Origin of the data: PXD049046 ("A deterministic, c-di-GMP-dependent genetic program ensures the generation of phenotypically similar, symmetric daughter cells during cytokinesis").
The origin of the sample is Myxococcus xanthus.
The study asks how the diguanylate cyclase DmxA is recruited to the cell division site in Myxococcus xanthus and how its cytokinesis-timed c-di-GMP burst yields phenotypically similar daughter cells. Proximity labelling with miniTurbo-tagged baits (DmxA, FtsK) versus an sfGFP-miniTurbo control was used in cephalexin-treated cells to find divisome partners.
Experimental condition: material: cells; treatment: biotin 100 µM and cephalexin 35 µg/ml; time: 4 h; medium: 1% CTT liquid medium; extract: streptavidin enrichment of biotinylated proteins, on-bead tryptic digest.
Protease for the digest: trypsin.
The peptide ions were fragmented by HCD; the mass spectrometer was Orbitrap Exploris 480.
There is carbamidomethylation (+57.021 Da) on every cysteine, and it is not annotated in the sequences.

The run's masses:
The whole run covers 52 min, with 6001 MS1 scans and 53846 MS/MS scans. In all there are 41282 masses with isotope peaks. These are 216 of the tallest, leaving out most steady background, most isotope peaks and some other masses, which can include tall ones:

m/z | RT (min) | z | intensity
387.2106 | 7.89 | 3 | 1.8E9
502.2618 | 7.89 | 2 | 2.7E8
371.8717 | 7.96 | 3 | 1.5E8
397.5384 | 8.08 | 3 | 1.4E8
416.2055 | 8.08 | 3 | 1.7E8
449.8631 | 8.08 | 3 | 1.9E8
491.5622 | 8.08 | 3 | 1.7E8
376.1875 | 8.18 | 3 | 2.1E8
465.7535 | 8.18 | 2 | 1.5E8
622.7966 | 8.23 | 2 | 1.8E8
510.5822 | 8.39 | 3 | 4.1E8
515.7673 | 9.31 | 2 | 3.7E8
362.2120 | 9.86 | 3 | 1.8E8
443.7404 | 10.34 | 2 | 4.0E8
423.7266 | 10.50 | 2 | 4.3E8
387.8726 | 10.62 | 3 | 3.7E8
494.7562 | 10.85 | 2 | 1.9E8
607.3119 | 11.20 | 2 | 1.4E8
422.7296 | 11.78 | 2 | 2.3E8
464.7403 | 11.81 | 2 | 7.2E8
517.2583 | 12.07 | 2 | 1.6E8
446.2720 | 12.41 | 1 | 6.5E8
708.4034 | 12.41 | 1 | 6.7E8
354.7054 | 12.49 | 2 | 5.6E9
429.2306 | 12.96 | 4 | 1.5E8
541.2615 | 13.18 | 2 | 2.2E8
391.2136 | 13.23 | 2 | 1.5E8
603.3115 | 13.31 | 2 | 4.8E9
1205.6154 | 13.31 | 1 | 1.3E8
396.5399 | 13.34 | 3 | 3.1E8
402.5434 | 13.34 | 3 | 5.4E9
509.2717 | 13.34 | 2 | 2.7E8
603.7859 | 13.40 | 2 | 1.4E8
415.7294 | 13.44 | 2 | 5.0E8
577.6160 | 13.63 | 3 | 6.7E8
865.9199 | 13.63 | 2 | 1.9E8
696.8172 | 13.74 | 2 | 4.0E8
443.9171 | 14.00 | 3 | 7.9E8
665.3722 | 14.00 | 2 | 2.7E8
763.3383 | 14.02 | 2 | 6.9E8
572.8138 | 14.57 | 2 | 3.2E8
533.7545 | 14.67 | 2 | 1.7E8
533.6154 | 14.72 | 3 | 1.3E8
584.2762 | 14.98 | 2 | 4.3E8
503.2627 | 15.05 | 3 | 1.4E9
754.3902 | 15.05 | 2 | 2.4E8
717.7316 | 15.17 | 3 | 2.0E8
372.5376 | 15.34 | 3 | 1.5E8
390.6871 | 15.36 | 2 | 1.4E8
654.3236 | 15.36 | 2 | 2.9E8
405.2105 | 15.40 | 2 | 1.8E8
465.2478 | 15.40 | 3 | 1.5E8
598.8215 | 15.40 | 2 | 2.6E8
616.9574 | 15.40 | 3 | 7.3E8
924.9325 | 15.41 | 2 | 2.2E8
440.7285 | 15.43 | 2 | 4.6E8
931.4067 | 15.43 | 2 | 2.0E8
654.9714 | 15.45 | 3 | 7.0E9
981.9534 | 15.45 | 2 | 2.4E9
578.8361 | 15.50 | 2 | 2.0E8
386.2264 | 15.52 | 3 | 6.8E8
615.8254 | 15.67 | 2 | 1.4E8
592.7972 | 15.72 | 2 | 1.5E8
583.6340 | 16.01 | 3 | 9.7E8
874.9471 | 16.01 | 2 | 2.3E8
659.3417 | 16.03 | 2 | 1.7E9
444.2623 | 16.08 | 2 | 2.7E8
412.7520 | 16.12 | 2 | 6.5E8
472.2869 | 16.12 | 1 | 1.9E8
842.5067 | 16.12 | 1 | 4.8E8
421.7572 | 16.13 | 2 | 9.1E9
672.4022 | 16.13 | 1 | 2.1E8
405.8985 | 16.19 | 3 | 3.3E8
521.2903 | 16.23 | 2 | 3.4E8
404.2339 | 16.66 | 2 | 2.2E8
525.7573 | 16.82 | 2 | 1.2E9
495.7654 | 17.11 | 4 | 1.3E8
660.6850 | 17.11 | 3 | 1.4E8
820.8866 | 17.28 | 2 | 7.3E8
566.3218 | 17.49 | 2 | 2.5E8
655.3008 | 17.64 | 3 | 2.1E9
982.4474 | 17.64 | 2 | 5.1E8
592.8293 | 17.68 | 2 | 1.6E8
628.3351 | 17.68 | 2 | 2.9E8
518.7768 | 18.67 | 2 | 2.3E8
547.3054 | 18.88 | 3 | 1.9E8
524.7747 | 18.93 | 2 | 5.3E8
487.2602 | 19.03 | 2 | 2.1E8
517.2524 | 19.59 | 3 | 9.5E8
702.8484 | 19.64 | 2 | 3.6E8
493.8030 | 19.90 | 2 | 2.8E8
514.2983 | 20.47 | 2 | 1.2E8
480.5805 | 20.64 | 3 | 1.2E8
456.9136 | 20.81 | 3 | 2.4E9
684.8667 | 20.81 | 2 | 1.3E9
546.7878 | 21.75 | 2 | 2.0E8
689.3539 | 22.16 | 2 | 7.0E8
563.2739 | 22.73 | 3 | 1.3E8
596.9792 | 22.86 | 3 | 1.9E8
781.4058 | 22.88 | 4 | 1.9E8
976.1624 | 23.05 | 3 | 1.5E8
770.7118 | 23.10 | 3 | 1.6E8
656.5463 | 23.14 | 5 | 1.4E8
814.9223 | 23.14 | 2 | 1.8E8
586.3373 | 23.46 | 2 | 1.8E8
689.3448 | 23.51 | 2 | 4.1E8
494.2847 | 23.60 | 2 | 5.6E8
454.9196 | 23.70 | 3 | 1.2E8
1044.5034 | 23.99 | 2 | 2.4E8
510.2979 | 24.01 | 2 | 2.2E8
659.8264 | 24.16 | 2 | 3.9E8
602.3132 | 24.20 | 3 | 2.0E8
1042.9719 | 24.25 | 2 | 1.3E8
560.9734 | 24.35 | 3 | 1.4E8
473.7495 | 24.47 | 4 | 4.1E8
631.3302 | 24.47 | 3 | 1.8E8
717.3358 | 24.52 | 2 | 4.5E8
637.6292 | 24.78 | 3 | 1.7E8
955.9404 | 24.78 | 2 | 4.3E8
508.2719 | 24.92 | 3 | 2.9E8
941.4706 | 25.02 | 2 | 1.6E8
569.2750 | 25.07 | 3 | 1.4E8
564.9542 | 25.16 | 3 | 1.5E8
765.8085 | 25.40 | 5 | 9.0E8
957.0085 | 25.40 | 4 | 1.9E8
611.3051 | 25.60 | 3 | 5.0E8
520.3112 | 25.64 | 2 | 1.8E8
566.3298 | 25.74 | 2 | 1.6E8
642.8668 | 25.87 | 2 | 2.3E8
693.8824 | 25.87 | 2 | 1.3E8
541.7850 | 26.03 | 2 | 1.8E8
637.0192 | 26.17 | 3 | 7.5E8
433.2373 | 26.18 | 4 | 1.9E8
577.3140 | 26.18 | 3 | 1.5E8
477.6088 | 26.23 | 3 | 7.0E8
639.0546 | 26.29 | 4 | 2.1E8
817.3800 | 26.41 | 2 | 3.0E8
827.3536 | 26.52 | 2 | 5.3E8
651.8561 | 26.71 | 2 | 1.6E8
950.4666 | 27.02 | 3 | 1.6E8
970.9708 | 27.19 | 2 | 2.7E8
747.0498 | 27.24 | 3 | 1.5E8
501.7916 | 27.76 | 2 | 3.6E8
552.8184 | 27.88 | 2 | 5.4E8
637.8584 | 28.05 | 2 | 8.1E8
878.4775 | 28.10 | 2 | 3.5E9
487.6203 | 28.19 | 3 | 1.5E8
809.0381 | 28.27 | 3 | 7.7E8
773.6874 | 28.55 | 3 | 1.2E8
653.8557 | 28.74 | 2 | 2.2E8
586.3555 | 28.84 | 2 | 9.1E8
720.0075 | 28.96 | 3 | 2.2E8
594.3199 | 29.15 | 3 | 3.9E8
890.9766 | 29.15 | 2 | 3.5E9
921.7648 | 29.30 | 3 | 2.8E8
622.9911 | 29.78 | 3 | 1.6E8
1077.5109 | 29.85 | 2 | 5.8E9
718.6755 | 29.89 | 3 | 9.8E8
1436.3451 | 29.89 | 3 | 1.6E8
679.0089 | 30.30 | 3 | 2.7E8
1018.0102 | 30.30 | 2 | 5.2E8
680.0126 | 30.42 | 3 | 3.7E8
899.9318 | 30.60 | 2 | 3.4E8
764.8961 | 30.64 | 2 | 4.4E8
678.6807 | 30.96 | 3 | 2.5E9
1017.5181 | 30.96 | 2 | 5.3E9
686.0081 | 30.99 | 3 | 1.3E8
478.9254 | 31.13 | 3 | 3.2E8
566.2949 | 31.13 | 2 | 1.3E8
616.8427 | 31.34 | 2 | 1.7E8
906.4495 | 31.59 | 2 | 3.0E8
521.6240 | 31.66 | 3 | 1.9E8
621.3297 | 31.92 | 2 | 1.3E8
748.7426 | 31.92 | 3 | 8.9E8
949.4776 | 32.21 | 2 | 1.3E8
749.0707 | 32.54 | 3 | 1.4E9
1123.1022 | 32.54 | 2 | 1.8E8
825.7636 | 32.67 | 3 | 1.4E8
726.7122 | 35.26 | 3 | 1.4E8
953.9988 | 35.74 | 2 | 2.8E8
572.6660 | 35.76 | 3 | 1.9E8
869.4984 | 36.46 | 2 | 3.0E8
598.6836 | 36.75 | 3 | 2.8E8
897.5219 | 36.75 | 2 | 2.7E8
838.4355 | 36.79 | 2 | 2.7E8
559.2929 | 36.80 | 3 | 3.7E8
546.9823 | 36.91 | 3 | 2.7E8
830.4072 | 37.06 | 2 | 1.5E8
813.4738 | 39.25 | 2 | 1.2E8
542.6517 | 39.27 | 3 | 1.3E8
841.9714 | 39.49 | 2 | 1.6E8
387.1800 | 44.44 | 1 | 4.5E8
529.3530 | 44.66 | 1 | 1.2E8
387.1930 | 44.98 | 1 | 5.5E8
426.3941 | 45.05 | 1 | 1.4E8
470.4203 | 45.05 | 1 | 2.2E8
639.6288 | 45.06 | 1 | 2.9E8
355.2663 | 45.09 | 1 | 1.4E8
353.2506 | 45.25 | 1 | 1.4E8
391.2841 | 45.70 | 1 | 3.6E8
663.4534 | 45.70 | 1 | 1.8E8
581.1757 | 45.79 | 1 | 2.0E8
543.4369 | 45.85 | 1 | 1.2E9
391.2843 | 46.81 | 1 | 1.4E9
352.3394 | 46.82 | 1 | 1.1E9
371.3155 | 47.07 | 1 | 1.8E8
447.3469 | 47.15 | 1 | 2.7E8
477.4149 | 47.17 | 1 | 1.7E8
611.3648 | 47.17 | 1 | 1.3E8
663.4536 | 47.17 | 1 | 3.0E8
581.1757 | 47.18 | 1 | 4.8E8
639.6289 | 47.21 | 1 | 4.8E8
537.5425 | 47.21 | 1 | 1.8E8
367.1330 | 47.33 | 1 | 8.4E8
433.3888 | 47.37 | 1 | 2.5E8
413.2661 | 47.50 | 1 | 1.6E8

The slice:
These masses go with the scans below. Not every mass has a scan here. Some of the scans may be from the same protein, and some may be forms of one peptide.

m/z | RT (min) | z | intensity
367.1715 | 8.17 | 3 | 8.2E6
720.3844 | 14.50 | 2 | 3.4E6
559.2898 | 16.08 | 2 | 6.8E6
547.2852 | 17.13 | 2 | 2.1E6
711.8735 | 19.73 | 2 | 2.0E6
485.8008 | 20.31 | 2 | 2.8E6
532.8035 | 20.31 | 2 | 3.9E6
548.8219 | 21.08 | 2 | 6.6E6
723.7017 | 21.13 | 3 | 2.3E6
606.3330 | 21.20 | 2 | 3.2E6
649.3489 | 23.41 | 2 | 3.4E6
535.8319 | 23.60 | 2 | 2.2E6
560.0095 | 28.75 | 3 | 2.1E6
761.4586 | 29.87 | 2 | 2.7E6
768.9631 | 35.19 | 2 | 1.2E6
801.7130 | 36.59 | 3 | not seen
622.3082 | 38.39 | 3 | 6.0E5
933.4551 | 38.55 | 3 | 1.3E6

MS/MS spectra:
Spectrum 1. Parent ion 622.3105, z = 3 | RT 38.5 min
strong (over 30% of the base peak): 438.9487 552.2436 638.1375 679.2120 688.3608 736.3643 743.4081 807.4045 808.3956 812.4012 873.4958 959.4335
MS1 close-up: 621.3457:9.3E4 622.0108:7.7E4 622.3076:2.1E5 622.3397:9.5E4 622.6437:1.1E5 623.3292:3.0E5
Annotated peaks: 552.2436 = y4, 736.3643 = y6 +AL, 807.4045 = y7 +A, 959.4335 = b9, 743.4081 = y7-CH4SO
ID: APANLTEDFVAALTEM[Oxidation]R
Certainty: very likely, 90%
Protein: Uncharacterized protein (BHS09_17305, A0AAE6G0G5)

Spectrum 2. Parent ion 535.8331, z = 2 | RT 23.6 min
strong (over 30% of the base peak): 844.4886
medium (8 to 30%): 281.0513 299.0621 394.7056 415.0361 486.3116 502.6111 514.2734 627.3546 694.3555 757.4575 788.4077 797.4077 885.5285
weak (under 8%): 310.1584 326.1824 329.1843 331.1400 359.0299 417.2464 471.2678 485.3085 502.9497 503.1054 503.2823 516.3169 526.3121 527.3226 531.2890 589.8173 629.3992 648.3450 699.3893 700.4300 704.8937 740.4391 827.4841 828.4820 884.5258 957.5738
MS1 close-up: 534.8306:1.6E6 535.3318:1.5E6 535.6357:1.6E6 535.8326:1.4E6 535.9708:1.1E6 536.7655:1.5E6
Annotated peaks: 417.2464 = y3 +LER, 516.3169 = y4 +V, 629.3992 = y5 +L, 700.4300 = y6 +A, 757.4575 = y7 +G, 844.4886 = y8 +S, 957.5738 = y9 +I, 527.3226 = p-NH3^2, 329.1843 = int. ISGA
ID: IISGALVLER
Certainty: near certain, 99%
Protein: DNA 3'-5' helicase II (BHS09_27440, A0AAE6G3R7)

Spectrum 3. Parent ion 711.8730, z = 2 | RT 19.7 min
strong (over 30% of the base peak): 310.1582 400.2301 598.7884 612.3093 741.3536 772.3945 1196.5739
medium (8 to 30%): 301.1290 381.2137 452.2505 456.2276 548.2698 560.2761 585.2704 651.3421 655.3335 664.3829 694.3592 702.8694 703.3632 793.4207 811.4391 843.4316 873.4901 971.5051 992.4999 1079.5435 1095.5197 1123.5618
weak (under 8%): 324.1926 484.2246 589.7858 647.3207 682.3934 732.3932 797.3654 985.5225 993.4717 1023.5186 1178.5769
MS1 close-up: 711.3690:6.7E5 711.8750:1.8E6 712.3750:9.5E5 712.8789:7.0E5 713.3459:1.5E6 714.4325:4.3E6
Annotated peaks: 772.3945 = y8, 843.4316 = y9 +A, 324.1926 = b3 +[Gln->pyro-Glu]-QVL, 381.2137 = b4 +G, 452.2505 = b5 +A, 651.3421 = b7 +QA, 702.8694 = p-H2O^2, 703.3632 = p-NH3^2
ID: [Gln->pyro-Glu]-QVLGAQAPEAAATGR
Certainty: very likely, 90%
Protein: DNA 3'-5' helicase II (BHS09_27440, A0AAE6G3R7)

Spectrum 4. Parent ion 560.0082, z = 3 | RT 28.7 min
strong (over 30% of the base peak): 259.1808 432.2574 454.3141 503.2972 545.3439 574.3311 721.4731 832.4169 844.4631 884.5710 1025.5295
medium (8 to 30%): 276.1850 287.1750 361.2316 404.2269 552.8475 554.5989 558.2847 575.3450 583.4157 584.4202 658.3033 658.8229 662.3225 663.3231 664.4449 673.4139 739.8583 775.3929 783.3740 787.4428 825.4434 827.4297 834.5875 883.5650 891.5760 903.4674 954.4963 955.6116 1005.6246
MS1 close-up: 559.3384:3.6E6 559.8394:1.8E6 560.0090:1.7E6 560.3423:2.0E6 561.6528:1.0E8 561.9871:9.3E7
Annotated peaks: 404.2269 = y3 +QTR, 503.2972 = y4 +V, 574.3311 = y5 +A, 787.4428 = y7 +NV, 844.4631 = y8 +G, 454.3141 = b4, 276.1850 = b5^2 +P, 664.4449 = b6 +L, 721.4731 = b7 +G, 891.5760 = b9 +LG, 1005.6246 = b10 +N, 552.8475 = b11^2 +V, 827.4297 = y8-NH3
ID: RLLAPLGLGNVAVQTR
Certainty: near certain, 99%
Protein: DNA 3'-5' helicase II (BHS09_27440, A0AAE6G3R7)

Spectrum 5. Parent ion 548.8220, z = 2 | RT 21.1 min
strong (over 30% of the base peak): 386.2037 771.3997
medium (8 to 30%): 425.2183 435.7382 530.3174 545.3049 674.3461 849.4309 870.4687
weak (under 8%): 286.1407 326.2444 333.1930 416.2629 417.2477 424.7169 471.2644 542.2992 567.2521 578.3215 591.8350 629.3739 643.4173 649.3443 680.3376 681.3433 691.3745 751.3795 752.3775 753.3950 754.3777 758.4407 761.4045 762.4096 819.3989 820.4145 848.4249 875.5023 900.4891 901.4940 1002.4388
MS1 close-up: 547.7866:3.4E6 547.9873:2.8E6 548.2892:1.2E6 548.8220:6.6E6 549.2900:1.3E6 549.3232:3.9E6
Annotated peaks: 416.2629 = y4, 545.3049 = y5 +E, 674.3461 = y6 +E, 771.3997 = y7 +P, 386.2037 = y7^2, 870.4687 = y8 +V, 435.7382 = y8^2, 326.2444 = b3 +LIV, 753.3950 = y7-H2O, 754.3777 = y7-NH3
ID: LIVPEEGLAR
Certainty: near certain, 99%
Protein: DNA 3'-5' helicase II (BHS09_27440, A0AAE6G3R7)
Likely also present: DGLEKNETDIILER [z=3] - 286.1407 = b3, 417.2477 = y3, 643.4173 = y5, 758.4407 = y6, 1002.4388 = b9

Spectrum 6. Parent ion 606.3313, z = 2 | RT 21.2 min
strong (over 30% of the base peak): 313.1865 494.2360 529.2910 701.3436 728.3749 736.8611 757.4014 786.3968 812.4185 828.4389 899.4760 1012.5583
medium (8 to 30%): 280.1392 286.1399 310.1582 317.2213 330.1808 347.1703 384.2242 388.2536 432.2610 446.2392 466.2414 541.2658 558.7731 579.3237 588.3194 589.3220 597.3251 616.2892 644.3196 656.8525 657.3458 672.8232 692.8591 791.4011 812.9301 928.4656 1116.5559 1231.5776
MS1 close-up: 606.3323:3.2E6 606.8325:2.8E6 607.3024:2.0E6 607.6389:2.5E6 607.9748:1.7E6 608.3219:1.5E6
Annotated peaks: 529.2910 = y2 +K[Biotin]R, 644.3196 = y3 +D, 757.4014 = y4 +L, 828.4389 = y5 +A, 899.4760 = y6 +A, 1012.5583 = y7 +I, 313.1865 = b3 +AQI, 384.2242 = b4 +A, 597.3251 = p-H2O^2
ID: AQIAALDK[Biotin]R
Certainty: very likely, 90%
Protein: Uncharacterized protein (BHS09_17305, A0AAE6G0G5)

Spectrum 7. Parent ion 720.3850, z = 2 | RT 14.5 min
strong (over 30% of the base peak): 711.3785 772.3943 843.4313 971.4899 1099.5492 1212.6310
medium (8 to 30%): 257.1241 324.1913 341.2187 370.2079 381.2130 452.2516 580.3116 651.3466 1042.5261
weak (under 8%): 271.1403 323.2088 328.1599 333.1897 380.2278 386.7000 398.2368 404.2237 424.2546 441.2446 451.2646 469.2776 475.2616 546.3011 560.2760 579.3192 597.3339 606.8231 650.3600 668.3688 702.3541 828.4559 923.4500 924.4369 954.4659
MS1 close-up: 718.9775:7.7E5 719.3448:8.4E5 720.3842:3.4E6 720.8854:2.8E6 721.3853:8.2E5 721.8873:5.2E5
Against scan 3, the neutral mass is about 17.02 Da heavier. Shared peaks include scan 3's y8 and y9. Moved by the same mass: that scan's b3 to 341.2187, b4 to 398.2368, b5 to 469.2776, b7 to 668.3688.
Annotated peaks: 333.1897 = y3 +TGR, 404.2237 = y4 +A, 475.2616 = y5 +A, 546.3011 = y6 +A, 772.3943 = y8 +PE, 386.7000 = y8^2, 843.4313 = y9 +A, 971.4899 = y10 +Q, 1042.5261 = y11 +A, 1099.5492 = y12 +G, 1212.6310 = y13 +L, 606.8231 = y13^2, 341.2187 = b3 +QVL, 398.2368 = b4 +G, 469.2776 = b5 +A, 597.3339 = b6 +Q, 668.3688 = b7 +A, 954.4659 = y10-NH3, 323.2088 = b3-H2O, 324.1913 = b3-NH3, 380.2278 = b4-H2O, 381.2130 = b4-NH3, 451.2646 = b5-H2O, 452.2516 = b5-NH3, 579.3192 = b6-H2O, 580.3116 = b6-NH3, 650.3600 = b7-H2O, 651.3466 = b7-NH3, 711.3785 = p-H2O^2, 257.1241 = int. GAQ, 271.1403 = int. AQA, 328.1599 = int. GAQA, 370.2079 = int. LGAQ
ID: QVLGAQAPEAAATGR
Certainty: near certain, 99%
Protein: DNA 3'-5' helicase II (BHS09_27440, A0AAE6G3R7)

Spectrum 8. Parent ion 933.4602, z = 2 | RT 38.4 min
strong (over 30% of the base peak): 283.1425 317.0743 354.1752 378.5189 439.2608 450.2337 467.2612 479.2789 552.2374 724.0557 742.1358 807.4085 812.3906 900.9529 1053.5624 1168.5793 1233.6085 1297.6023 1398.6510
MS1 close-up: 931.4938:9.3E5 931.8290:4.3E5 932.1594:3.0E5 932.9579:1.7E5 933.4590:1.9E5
Annotated peaks: 552.2374 = y4, 807.4085 = y7 +AAL, 1168.5793 = y10 +DFV, 1297.6023 = y11 +E, 1398.6510 = y12 +T, 354.1752 = b4, 467.2612 = b5 +L, 812.3906 = b8 +TED, 1233.6085 = y11-CH4SO, 450.2337 = b5-NH3, 900.9529 = p-CH4SO^2
ID: APANLTEDFVAALTEM[Oxidation]R isolated at M+1
Certainty: very likely, 90%
Protein: Uncharacterized protein (BHS09_17305, A0AAE6G0G5)

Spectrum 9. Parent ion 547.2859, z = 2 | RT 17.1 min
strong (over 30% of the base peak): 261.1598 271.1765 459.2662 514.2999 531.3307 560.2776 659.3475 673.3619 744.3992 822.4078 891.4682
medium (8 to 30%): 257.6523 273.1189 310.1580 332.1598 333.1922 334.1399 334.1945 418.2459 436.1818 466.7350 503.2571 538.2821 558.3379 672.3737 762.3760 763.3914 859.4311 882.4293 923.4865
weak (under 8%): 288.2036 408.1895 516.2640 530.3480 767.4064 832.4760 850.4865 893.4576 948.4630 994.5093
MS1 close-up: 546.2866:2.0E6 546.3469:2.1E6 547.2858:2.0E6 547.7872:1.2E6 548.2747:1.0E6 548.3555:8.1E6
Annotated peaks: 459.2662 = y5, 558.3379 = y6 +V, 673.3619 = y7 +D, 744.3992 = y8 +A, 891.4682 = y9 +F, 332.1598 = b3-H2O, 538.2821 = p-H2O^2, 334.1399 = int. FAD
ID: TTFADVGAGVR
Certainty: near certain, 99%
Protein: DNA 3'-5' helicase II (BHS09_27440, A0AAE6G3R7)

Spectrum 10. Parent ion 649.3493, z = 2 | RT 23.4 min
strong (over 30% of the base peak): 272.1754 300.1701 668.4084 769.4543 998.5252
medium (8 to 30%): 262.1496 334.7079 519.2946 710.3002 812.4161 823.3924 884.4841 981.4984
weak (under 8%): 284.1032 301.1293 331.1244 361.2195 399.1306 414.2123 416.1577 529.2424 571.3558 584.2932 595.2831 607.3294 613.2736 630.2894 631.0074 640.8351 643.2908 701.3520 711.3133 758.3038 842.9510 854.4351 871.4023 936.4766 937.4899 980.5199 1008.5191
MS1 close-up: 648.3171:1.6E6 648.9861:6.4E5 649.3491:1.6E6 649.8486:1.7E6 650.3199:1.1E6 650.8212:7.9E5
Annotated peaks: 262.1496 = y2 +SR, 361.2195 = y3 +V, 571.3558 = y5 +PL, 668.4084 = y6 +P, 334.7079 = y6^2, 769.4543 = y7 +T, 884.4841 = y8 +D, 998.5252 = y9 +N, 300.1701 = b2 +LW, 414.2123 = b3 +N, 529.2424 = b4 +D, 630.2894 = b5 +T, 980.5199 = y9-H2O, 981.4984 = y9-NH3, 584.2932 = y10-NH3^2, 272.1754 = a2, 640.8351 = p-NH3^2, 301.1293 = int. WN, 331.1244 = int. NDT, 416.1577 = int. WND
ID: LWNDTPPLVSR
Certainty: near certain, 99%
Protein: DNA 3'-5' helicase II (BHS09_27440, A0AAE6G3R7)

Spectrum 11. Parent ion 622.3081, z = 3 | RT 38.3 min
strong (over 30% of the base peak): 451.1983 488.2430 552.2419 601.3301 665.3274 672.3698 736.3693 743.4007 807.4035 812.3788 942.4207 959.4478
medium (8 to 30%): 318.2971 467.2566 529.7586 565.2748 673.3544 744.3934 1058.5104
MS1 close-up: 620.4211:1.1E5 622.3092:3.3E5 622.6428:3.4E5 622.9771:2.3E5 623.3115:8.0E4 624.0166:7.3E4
The same precursor as scan 1 and at about the same time. Shared peaks include that scan's b9, y4, y6 and y7.
Annotated peaks: 451.1983 = y3 +EM[Oxidation]R, 552.2419 = y4 +T, 665.3274 = y5 +L, 736.3693 = y6 +A, 807.4035 = y7 +A, 467.2566 = b5, 812.3788 = b8 +TED, 959.4478 = b9 +F, 1058.5104 = b10 +V, 488.2430 = y4-CH4SO, 601.3301 = y5-CH4SO, 672.3698 = y6-CH4SO, 743.4007 = y7-CH4SO, 942.4207 = b9-NH3
ID: APANLTEDFVAALTEM[Oxidation]R
Certainty: near certain, 99%
Protein: Uncharacterized protein (BHS09_17305, A0AAE6G0G5)

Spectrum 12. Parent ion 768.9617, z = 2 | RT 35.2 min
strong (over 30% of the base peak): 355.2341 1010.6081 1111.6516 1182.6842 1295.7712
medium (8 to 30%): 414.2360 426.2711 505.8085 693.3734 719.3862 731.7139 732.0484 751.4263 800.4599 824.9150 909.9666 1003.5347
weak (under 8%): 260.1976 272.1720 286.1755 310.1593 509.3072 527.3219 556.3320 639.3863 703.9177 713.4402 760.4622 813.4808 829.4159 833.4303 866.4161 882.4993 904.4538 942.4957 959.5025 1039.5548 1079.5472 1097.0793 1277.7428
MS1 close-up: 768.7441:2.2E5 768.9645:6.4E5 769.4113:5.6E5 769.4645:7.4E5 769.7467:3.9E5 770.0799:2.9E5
Annotated peaks: 260.1976 = y2 +LK, 713.4402 = y4 +K[Biotin]V, 1010.6081 = y7 +PLS, 505.8085 = y7^2, 1111.6516 = y8 +T, 556.3320 = y8^2, 1182.6842 = y9 +A, 1295.7712 = y10 +L, 355.2341 = b3 +LQL, 426.2711 = b4 +A, 527.3219 = b5 +T, 1277.7428 = b10, 639.3863 = y10-H2O^2, 703.9177 = y11-NH3^2, 509.3072 = b5-H2O, 286.1755 = int. LAT, 414.2360 = int. QLAT
ID: LQLATPLSK[Biotin]VLK
Certainty: very likely, 90%
Protein: DNA 3'-5' helicase II (BHS09_27440, A0AAE6G3R7)

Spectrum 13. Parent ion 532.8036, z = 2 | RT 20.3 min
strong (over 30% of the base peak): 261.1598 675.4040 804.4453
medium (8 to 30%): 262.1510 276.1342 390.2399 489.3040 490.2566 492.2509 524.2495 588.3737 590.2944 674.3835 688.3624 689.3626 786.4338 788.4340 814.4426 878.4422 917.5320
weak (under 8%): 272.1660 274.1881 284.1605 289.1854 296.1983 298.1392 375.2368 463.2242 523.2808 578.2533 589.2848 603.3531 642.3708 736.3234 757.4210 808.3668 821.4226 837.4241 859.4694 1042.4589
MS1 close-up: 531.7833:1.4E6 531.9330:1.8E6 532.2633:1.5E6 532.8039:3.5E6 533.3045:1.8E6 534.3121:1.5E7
Annotated peaks: 289.1854 = y3 +AAK, 390.2399 = y4 +T, 489.3040 = y5 +V, 588.3737 = y6 +V, 675.4040 = y7 +S, 804.4453 = y8 +E, 917.5320 = y9 +L, 261.1598 = b2 +FL, 786.4338 = y8-H2O
ID: FLESVVTAAK
Certainty: near certain, 99%
Protein: DNA 3'-5' helicase II (BHS09_27440, A0AAE6G3R7)

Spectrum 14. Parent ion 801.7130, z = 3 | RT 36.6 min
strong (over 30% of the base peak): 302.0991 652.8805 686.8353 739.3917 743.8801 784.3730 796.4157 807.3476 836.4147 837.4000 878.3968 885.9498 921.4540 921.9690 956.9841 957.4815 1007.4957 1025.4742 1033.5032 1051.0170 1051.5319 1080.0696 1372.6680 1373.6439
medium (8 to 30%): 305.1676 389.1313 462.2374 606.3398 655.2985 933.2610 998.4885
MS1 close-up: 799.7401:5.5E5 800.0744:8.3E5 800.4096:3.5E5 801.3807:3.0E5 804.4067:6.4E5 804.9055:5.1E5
Annotated peaks: 807.3476 = y6, 878.3968 = y7 +A, 1025.4742 = y8 +F, 1372.6680 = y11 +PHI, 686.8353 = y11^2, 836.4147 = y14^2 +ADL, 885.9498 = y15^2 +V, 921.4540 = y16^2 +A, 956.9841 = y17^2 +A, 1007.4957 = y18^2 +T, 1051.0170 = y19^2 +S, 302.0991 = b3 +DDA, 389.1313 = b4 +S, 998.4885 = y18-H2O^2, 957.4815 = y17^2 13C
ID: DDASTAAVADLPHIFAQMNQMR isolated at M+1
Certainty: very likely, 90%
Protein: DNA 3'-5' helicase II (BHS09_27440, A0AAE6G3R7)

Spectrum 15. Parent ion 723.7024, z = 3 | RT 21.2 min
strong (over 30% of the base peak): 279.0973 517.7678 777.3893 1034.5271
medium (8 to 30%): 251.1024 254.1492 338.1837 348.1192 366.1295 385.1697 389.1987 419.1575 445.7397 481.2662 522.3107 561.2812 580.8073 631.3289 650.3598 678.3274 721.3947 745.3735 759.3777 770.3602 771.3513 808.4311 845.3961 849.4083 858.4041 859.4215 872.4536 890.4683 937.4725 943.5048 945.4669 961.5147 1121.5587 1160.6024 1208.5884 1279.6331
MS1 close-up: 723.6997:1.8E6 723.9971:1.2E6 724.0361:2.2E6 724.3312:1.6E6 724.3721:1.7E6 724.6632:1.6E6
Annotated peaks: 338.1837 = y2 +YR, 522.3107 = y4 +AI, 650.3598 = y5 +Q, 721.3947 = y6 +A, 808.4311 = y7 +S, 937.4725 = y8 +E, 1034.5271 = y9 +P, 517.7678 = y9^2, 1121.5587 = y10 +S, 561.2812 = y10^2, 1208.5884 = y11 +S, 1279.6331 = y12 +A, 678.3274 = b7, 777.3893 = b8 +V, 389.1987 = b8^2, 890.4683 = b9 +I, 445.7397 = b9^2, 961.5147 = b10 +A, 481.2662 = b10^2, 759.3777 = b8-H2O, 872.4536 = b9-H2O, 943.5048 = b10-H2O, 385.1697 = int. PESA
ID: EPHASVGVIASSPESAQAIYR
Certainty: near certain, 99%
Protein: DNA 3'-5' helicase II (BHS09_27440, A0AAE6G3R7)

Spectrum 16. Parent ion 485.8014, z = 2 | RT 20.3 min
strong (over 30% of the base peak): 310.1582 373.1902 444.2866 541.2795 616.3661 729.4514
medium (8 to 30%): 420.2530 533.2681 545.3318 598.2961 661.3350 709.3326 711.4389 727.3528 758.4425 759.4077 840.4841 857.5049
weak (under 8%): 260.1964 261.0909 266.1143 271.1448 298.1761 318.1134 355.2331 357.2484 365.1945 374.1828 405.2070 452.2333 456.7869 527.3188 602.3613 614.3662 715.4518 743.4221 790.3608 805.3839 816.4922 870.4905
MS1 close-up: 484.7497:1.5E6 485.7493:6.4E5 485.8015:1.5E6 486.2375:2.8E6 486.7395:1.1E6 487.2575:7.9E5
Relative to scan 12, this peptide measures about 566.32 Da lighter. Recurring here: that scan's b3 and b5. Moved by the same mass: scan 12's y7 to 444.2866 (y4 here), y8 to 545.3318 (y5 here), y9 to 616.3661 (y6 here), y10 to 729.4514 (y7 here).
Annotated peaks: 444.2866 = y4, 545.3318 = y5 +T, 616.3661 = y6 +A, 729.4514 = y7 +L, 857.5049 = y8 +Q, 355.2331 = b3 +LQL, 527.3188 = b5 +AT, 711.4389 = y7-H2O, 840.4841 = y8-NH3, 420.2530 = y8-H2O^2, 298.1761 = int. PLS
ID: LQLATPLSK
Certainty: near certain, 99%
Protein: DNA 3'-5' helicase II (BHS09_27440, A0AAE6G3R7)

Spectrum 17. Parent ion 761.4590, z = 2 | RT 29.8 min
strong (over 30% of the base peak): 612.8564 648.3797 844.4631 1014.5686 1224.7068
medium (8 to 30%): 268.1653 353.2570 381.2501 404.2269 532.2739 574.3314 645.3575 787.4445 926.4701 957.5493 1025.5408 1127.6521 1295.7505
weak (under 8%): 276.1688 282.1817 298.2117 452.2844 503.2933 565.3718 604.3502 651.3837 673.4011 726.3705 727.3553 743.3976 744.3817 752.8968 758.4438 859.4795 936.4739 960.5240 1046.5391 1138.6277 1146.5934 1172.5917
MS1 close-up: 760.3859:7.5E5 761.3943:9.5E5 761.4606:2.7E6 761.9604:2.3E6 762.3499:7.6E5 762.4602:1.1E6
Against scan 4, this peptide measures about 156.10 Da lighter. The peaks in common include scan 4's y3, y4, y5, y7 and y8. Shifted by that mass: scan 4's b4 to 298.2117 (b3 here), b7 to 565.3718 (b6 here).
Annotated peaks: 276.1688 = y2 +TR, 404.2269 = y3 +Q, 503.2933 = y4 +V, 574.3314 = y5 +A, 673.4011 = y6 +V, 787.4445 = y7 +N, 844.4631 = y8 +G, 957.5493 = y9 +L, 1014.5686 = y10 +G, 1127.6521 = y11 +L, 1224.7068 = y12 +P, 612.8564 = y12^2, 1295.7505 = y13 +A, 648.3797 = y13^2, 298.2117 = b3 +LLA, 565.3718 = b6 +PLG, 604.3502 = y12-NH3^2, 268.1653 = int. PLG, 282.1817 = int. LAP, 381.2501 = int. PLGL
ID: LLAPLGLGNVAVQTR
Certainty: near certain, 99%
Protein: DNA 3'-5' helicase II (BHS09_27440, A0AAE6G3R7)

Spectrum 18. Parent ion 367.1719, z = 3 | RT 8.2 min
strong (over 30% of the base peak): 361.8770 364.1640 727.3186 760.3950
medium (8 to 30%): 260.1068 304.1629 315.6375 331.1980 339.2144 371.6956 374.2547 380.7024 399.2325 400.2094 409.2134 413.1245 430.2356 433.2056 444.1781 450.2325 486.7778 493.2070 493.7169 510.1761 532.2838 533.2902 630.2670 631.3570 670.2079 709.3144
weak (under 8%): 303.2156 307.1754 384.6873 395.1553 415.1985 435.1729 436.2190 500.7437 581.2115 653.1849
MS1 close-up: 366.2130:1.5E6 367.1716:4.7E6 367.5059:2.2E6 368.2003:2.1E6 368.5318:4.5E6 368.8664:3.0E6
Annotated peaks: 493.2070 = y4, 630.2670 = y5 +H, 315.6375 = y5^2, 727.3186 = y6 +P, 364.1640 = y6^2, 444.1781 = y7^2 +C, 493.7169 = y8^2 +V, 709.3144 = y6-H2O, 435.1729 = y7-H2O^2, 413.1245 = int. HCD, 510.1761 = int. PHCD, 581.2115 = int. PHCDA
ID: IVCPHCDAK
Certainty: near certain, 99%
Protein: Uncharacterized protein (BHS09_17305, A0AAE6G0G5)

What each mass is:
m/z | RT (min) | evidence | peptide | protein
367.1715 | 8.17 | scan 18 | IVCPHCDAK | Uncharacterized protein (A0AAE6G0G5)
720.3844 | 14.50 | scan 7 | QVLGAQAPEAAATGR | DNA 3'-5' helicase II (A0AAE6G3R7)
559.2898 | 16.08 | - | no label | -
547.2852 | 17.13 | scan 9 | TTFADVGAGVR | DNA 3'-5' helicase II (A0AAE6G3R7)
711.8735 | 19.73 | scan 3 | [Gln->pyro-Glu]-QVLGAQAPEAAATGR | DNA 3'-5' helicase II (A0AAE6G3R7)
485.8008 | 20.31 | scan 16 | LQLATPLSK | DNA 3'-5' helicase II (A0AAE6G3R7)
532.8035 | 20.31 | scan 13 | FLESVVTAAK | DNA 3'-5' helicase II (A0AAE6G3R7)
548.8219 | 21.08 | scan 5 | LIVPEEGLAR | DNA 3'-5' helicase II (A0AAE6G3R7)
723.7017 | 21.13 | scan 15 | EPHASVGVIASSPESAQAIYR | DNA 3'-5' helicase II (A0AAE6G3R7)
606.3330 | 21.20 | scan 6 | AQIAALDK[Biotin]R | Uncharacterized protein (A0AAE6G0G5)
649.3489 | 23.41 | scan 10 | LWNDTPPLVSR | DNA 3'-5' helicase II (A0AAE6G3R7)
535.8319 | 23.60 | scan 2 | IISGALVLER | DNA 3'-5' helicase II (A0AAE6G3R7)
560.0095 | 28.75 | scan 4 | RLLAPLGLGNVAVQTR | DNA 3'-5' helicase II (A0AAE6G3R7)
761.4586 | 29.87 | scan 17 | LLAPLGLGNVAVQTR | DNA 3'-5' helicase II (A0AAE6G3R7)
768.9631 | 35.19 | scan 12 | LQLATPLSK[Biotin]VLK | DNA 3'-5' helicase II (A0AAE6G3R7)
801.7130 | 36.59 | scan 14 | DDASTAAVADLPHIFAQMNQMR isolated at M+1 | DNA 3'-5' helicase II (A0AAE6G3R7)
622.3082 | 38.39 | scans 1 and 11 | APANLTEDFVAALTEM[Oxidation]R | Uncharacterized protein (A0AAE6G0G5)
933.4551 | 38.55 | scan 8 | APANLTEDFVAALTEM[Oxidation]R isolated at M+1 | Uncharacterized protein (A0AAE6G0G5)

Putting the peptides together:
- Scans 1, 6, 8, 11 and 18: 3 peptides of Uncharacterized protein (BHS09_17305, A0AAE6G0G5). These scans cover residues 36-70 of its 127 residues.
- Scans 2, 3, 4, 5, 7, 9, 10, 12, 13, 14, 15, 16 and 17: 12 peptides of DNA 3'-5' helicase II (BHS09_27440, A0AAE6G3R7). These scans cover residues 55-76, 114-124, 175-184, 285-294, 298-313, 332-342, 384-393, 410-421, 551-565 and 596-616 of its 706 residues.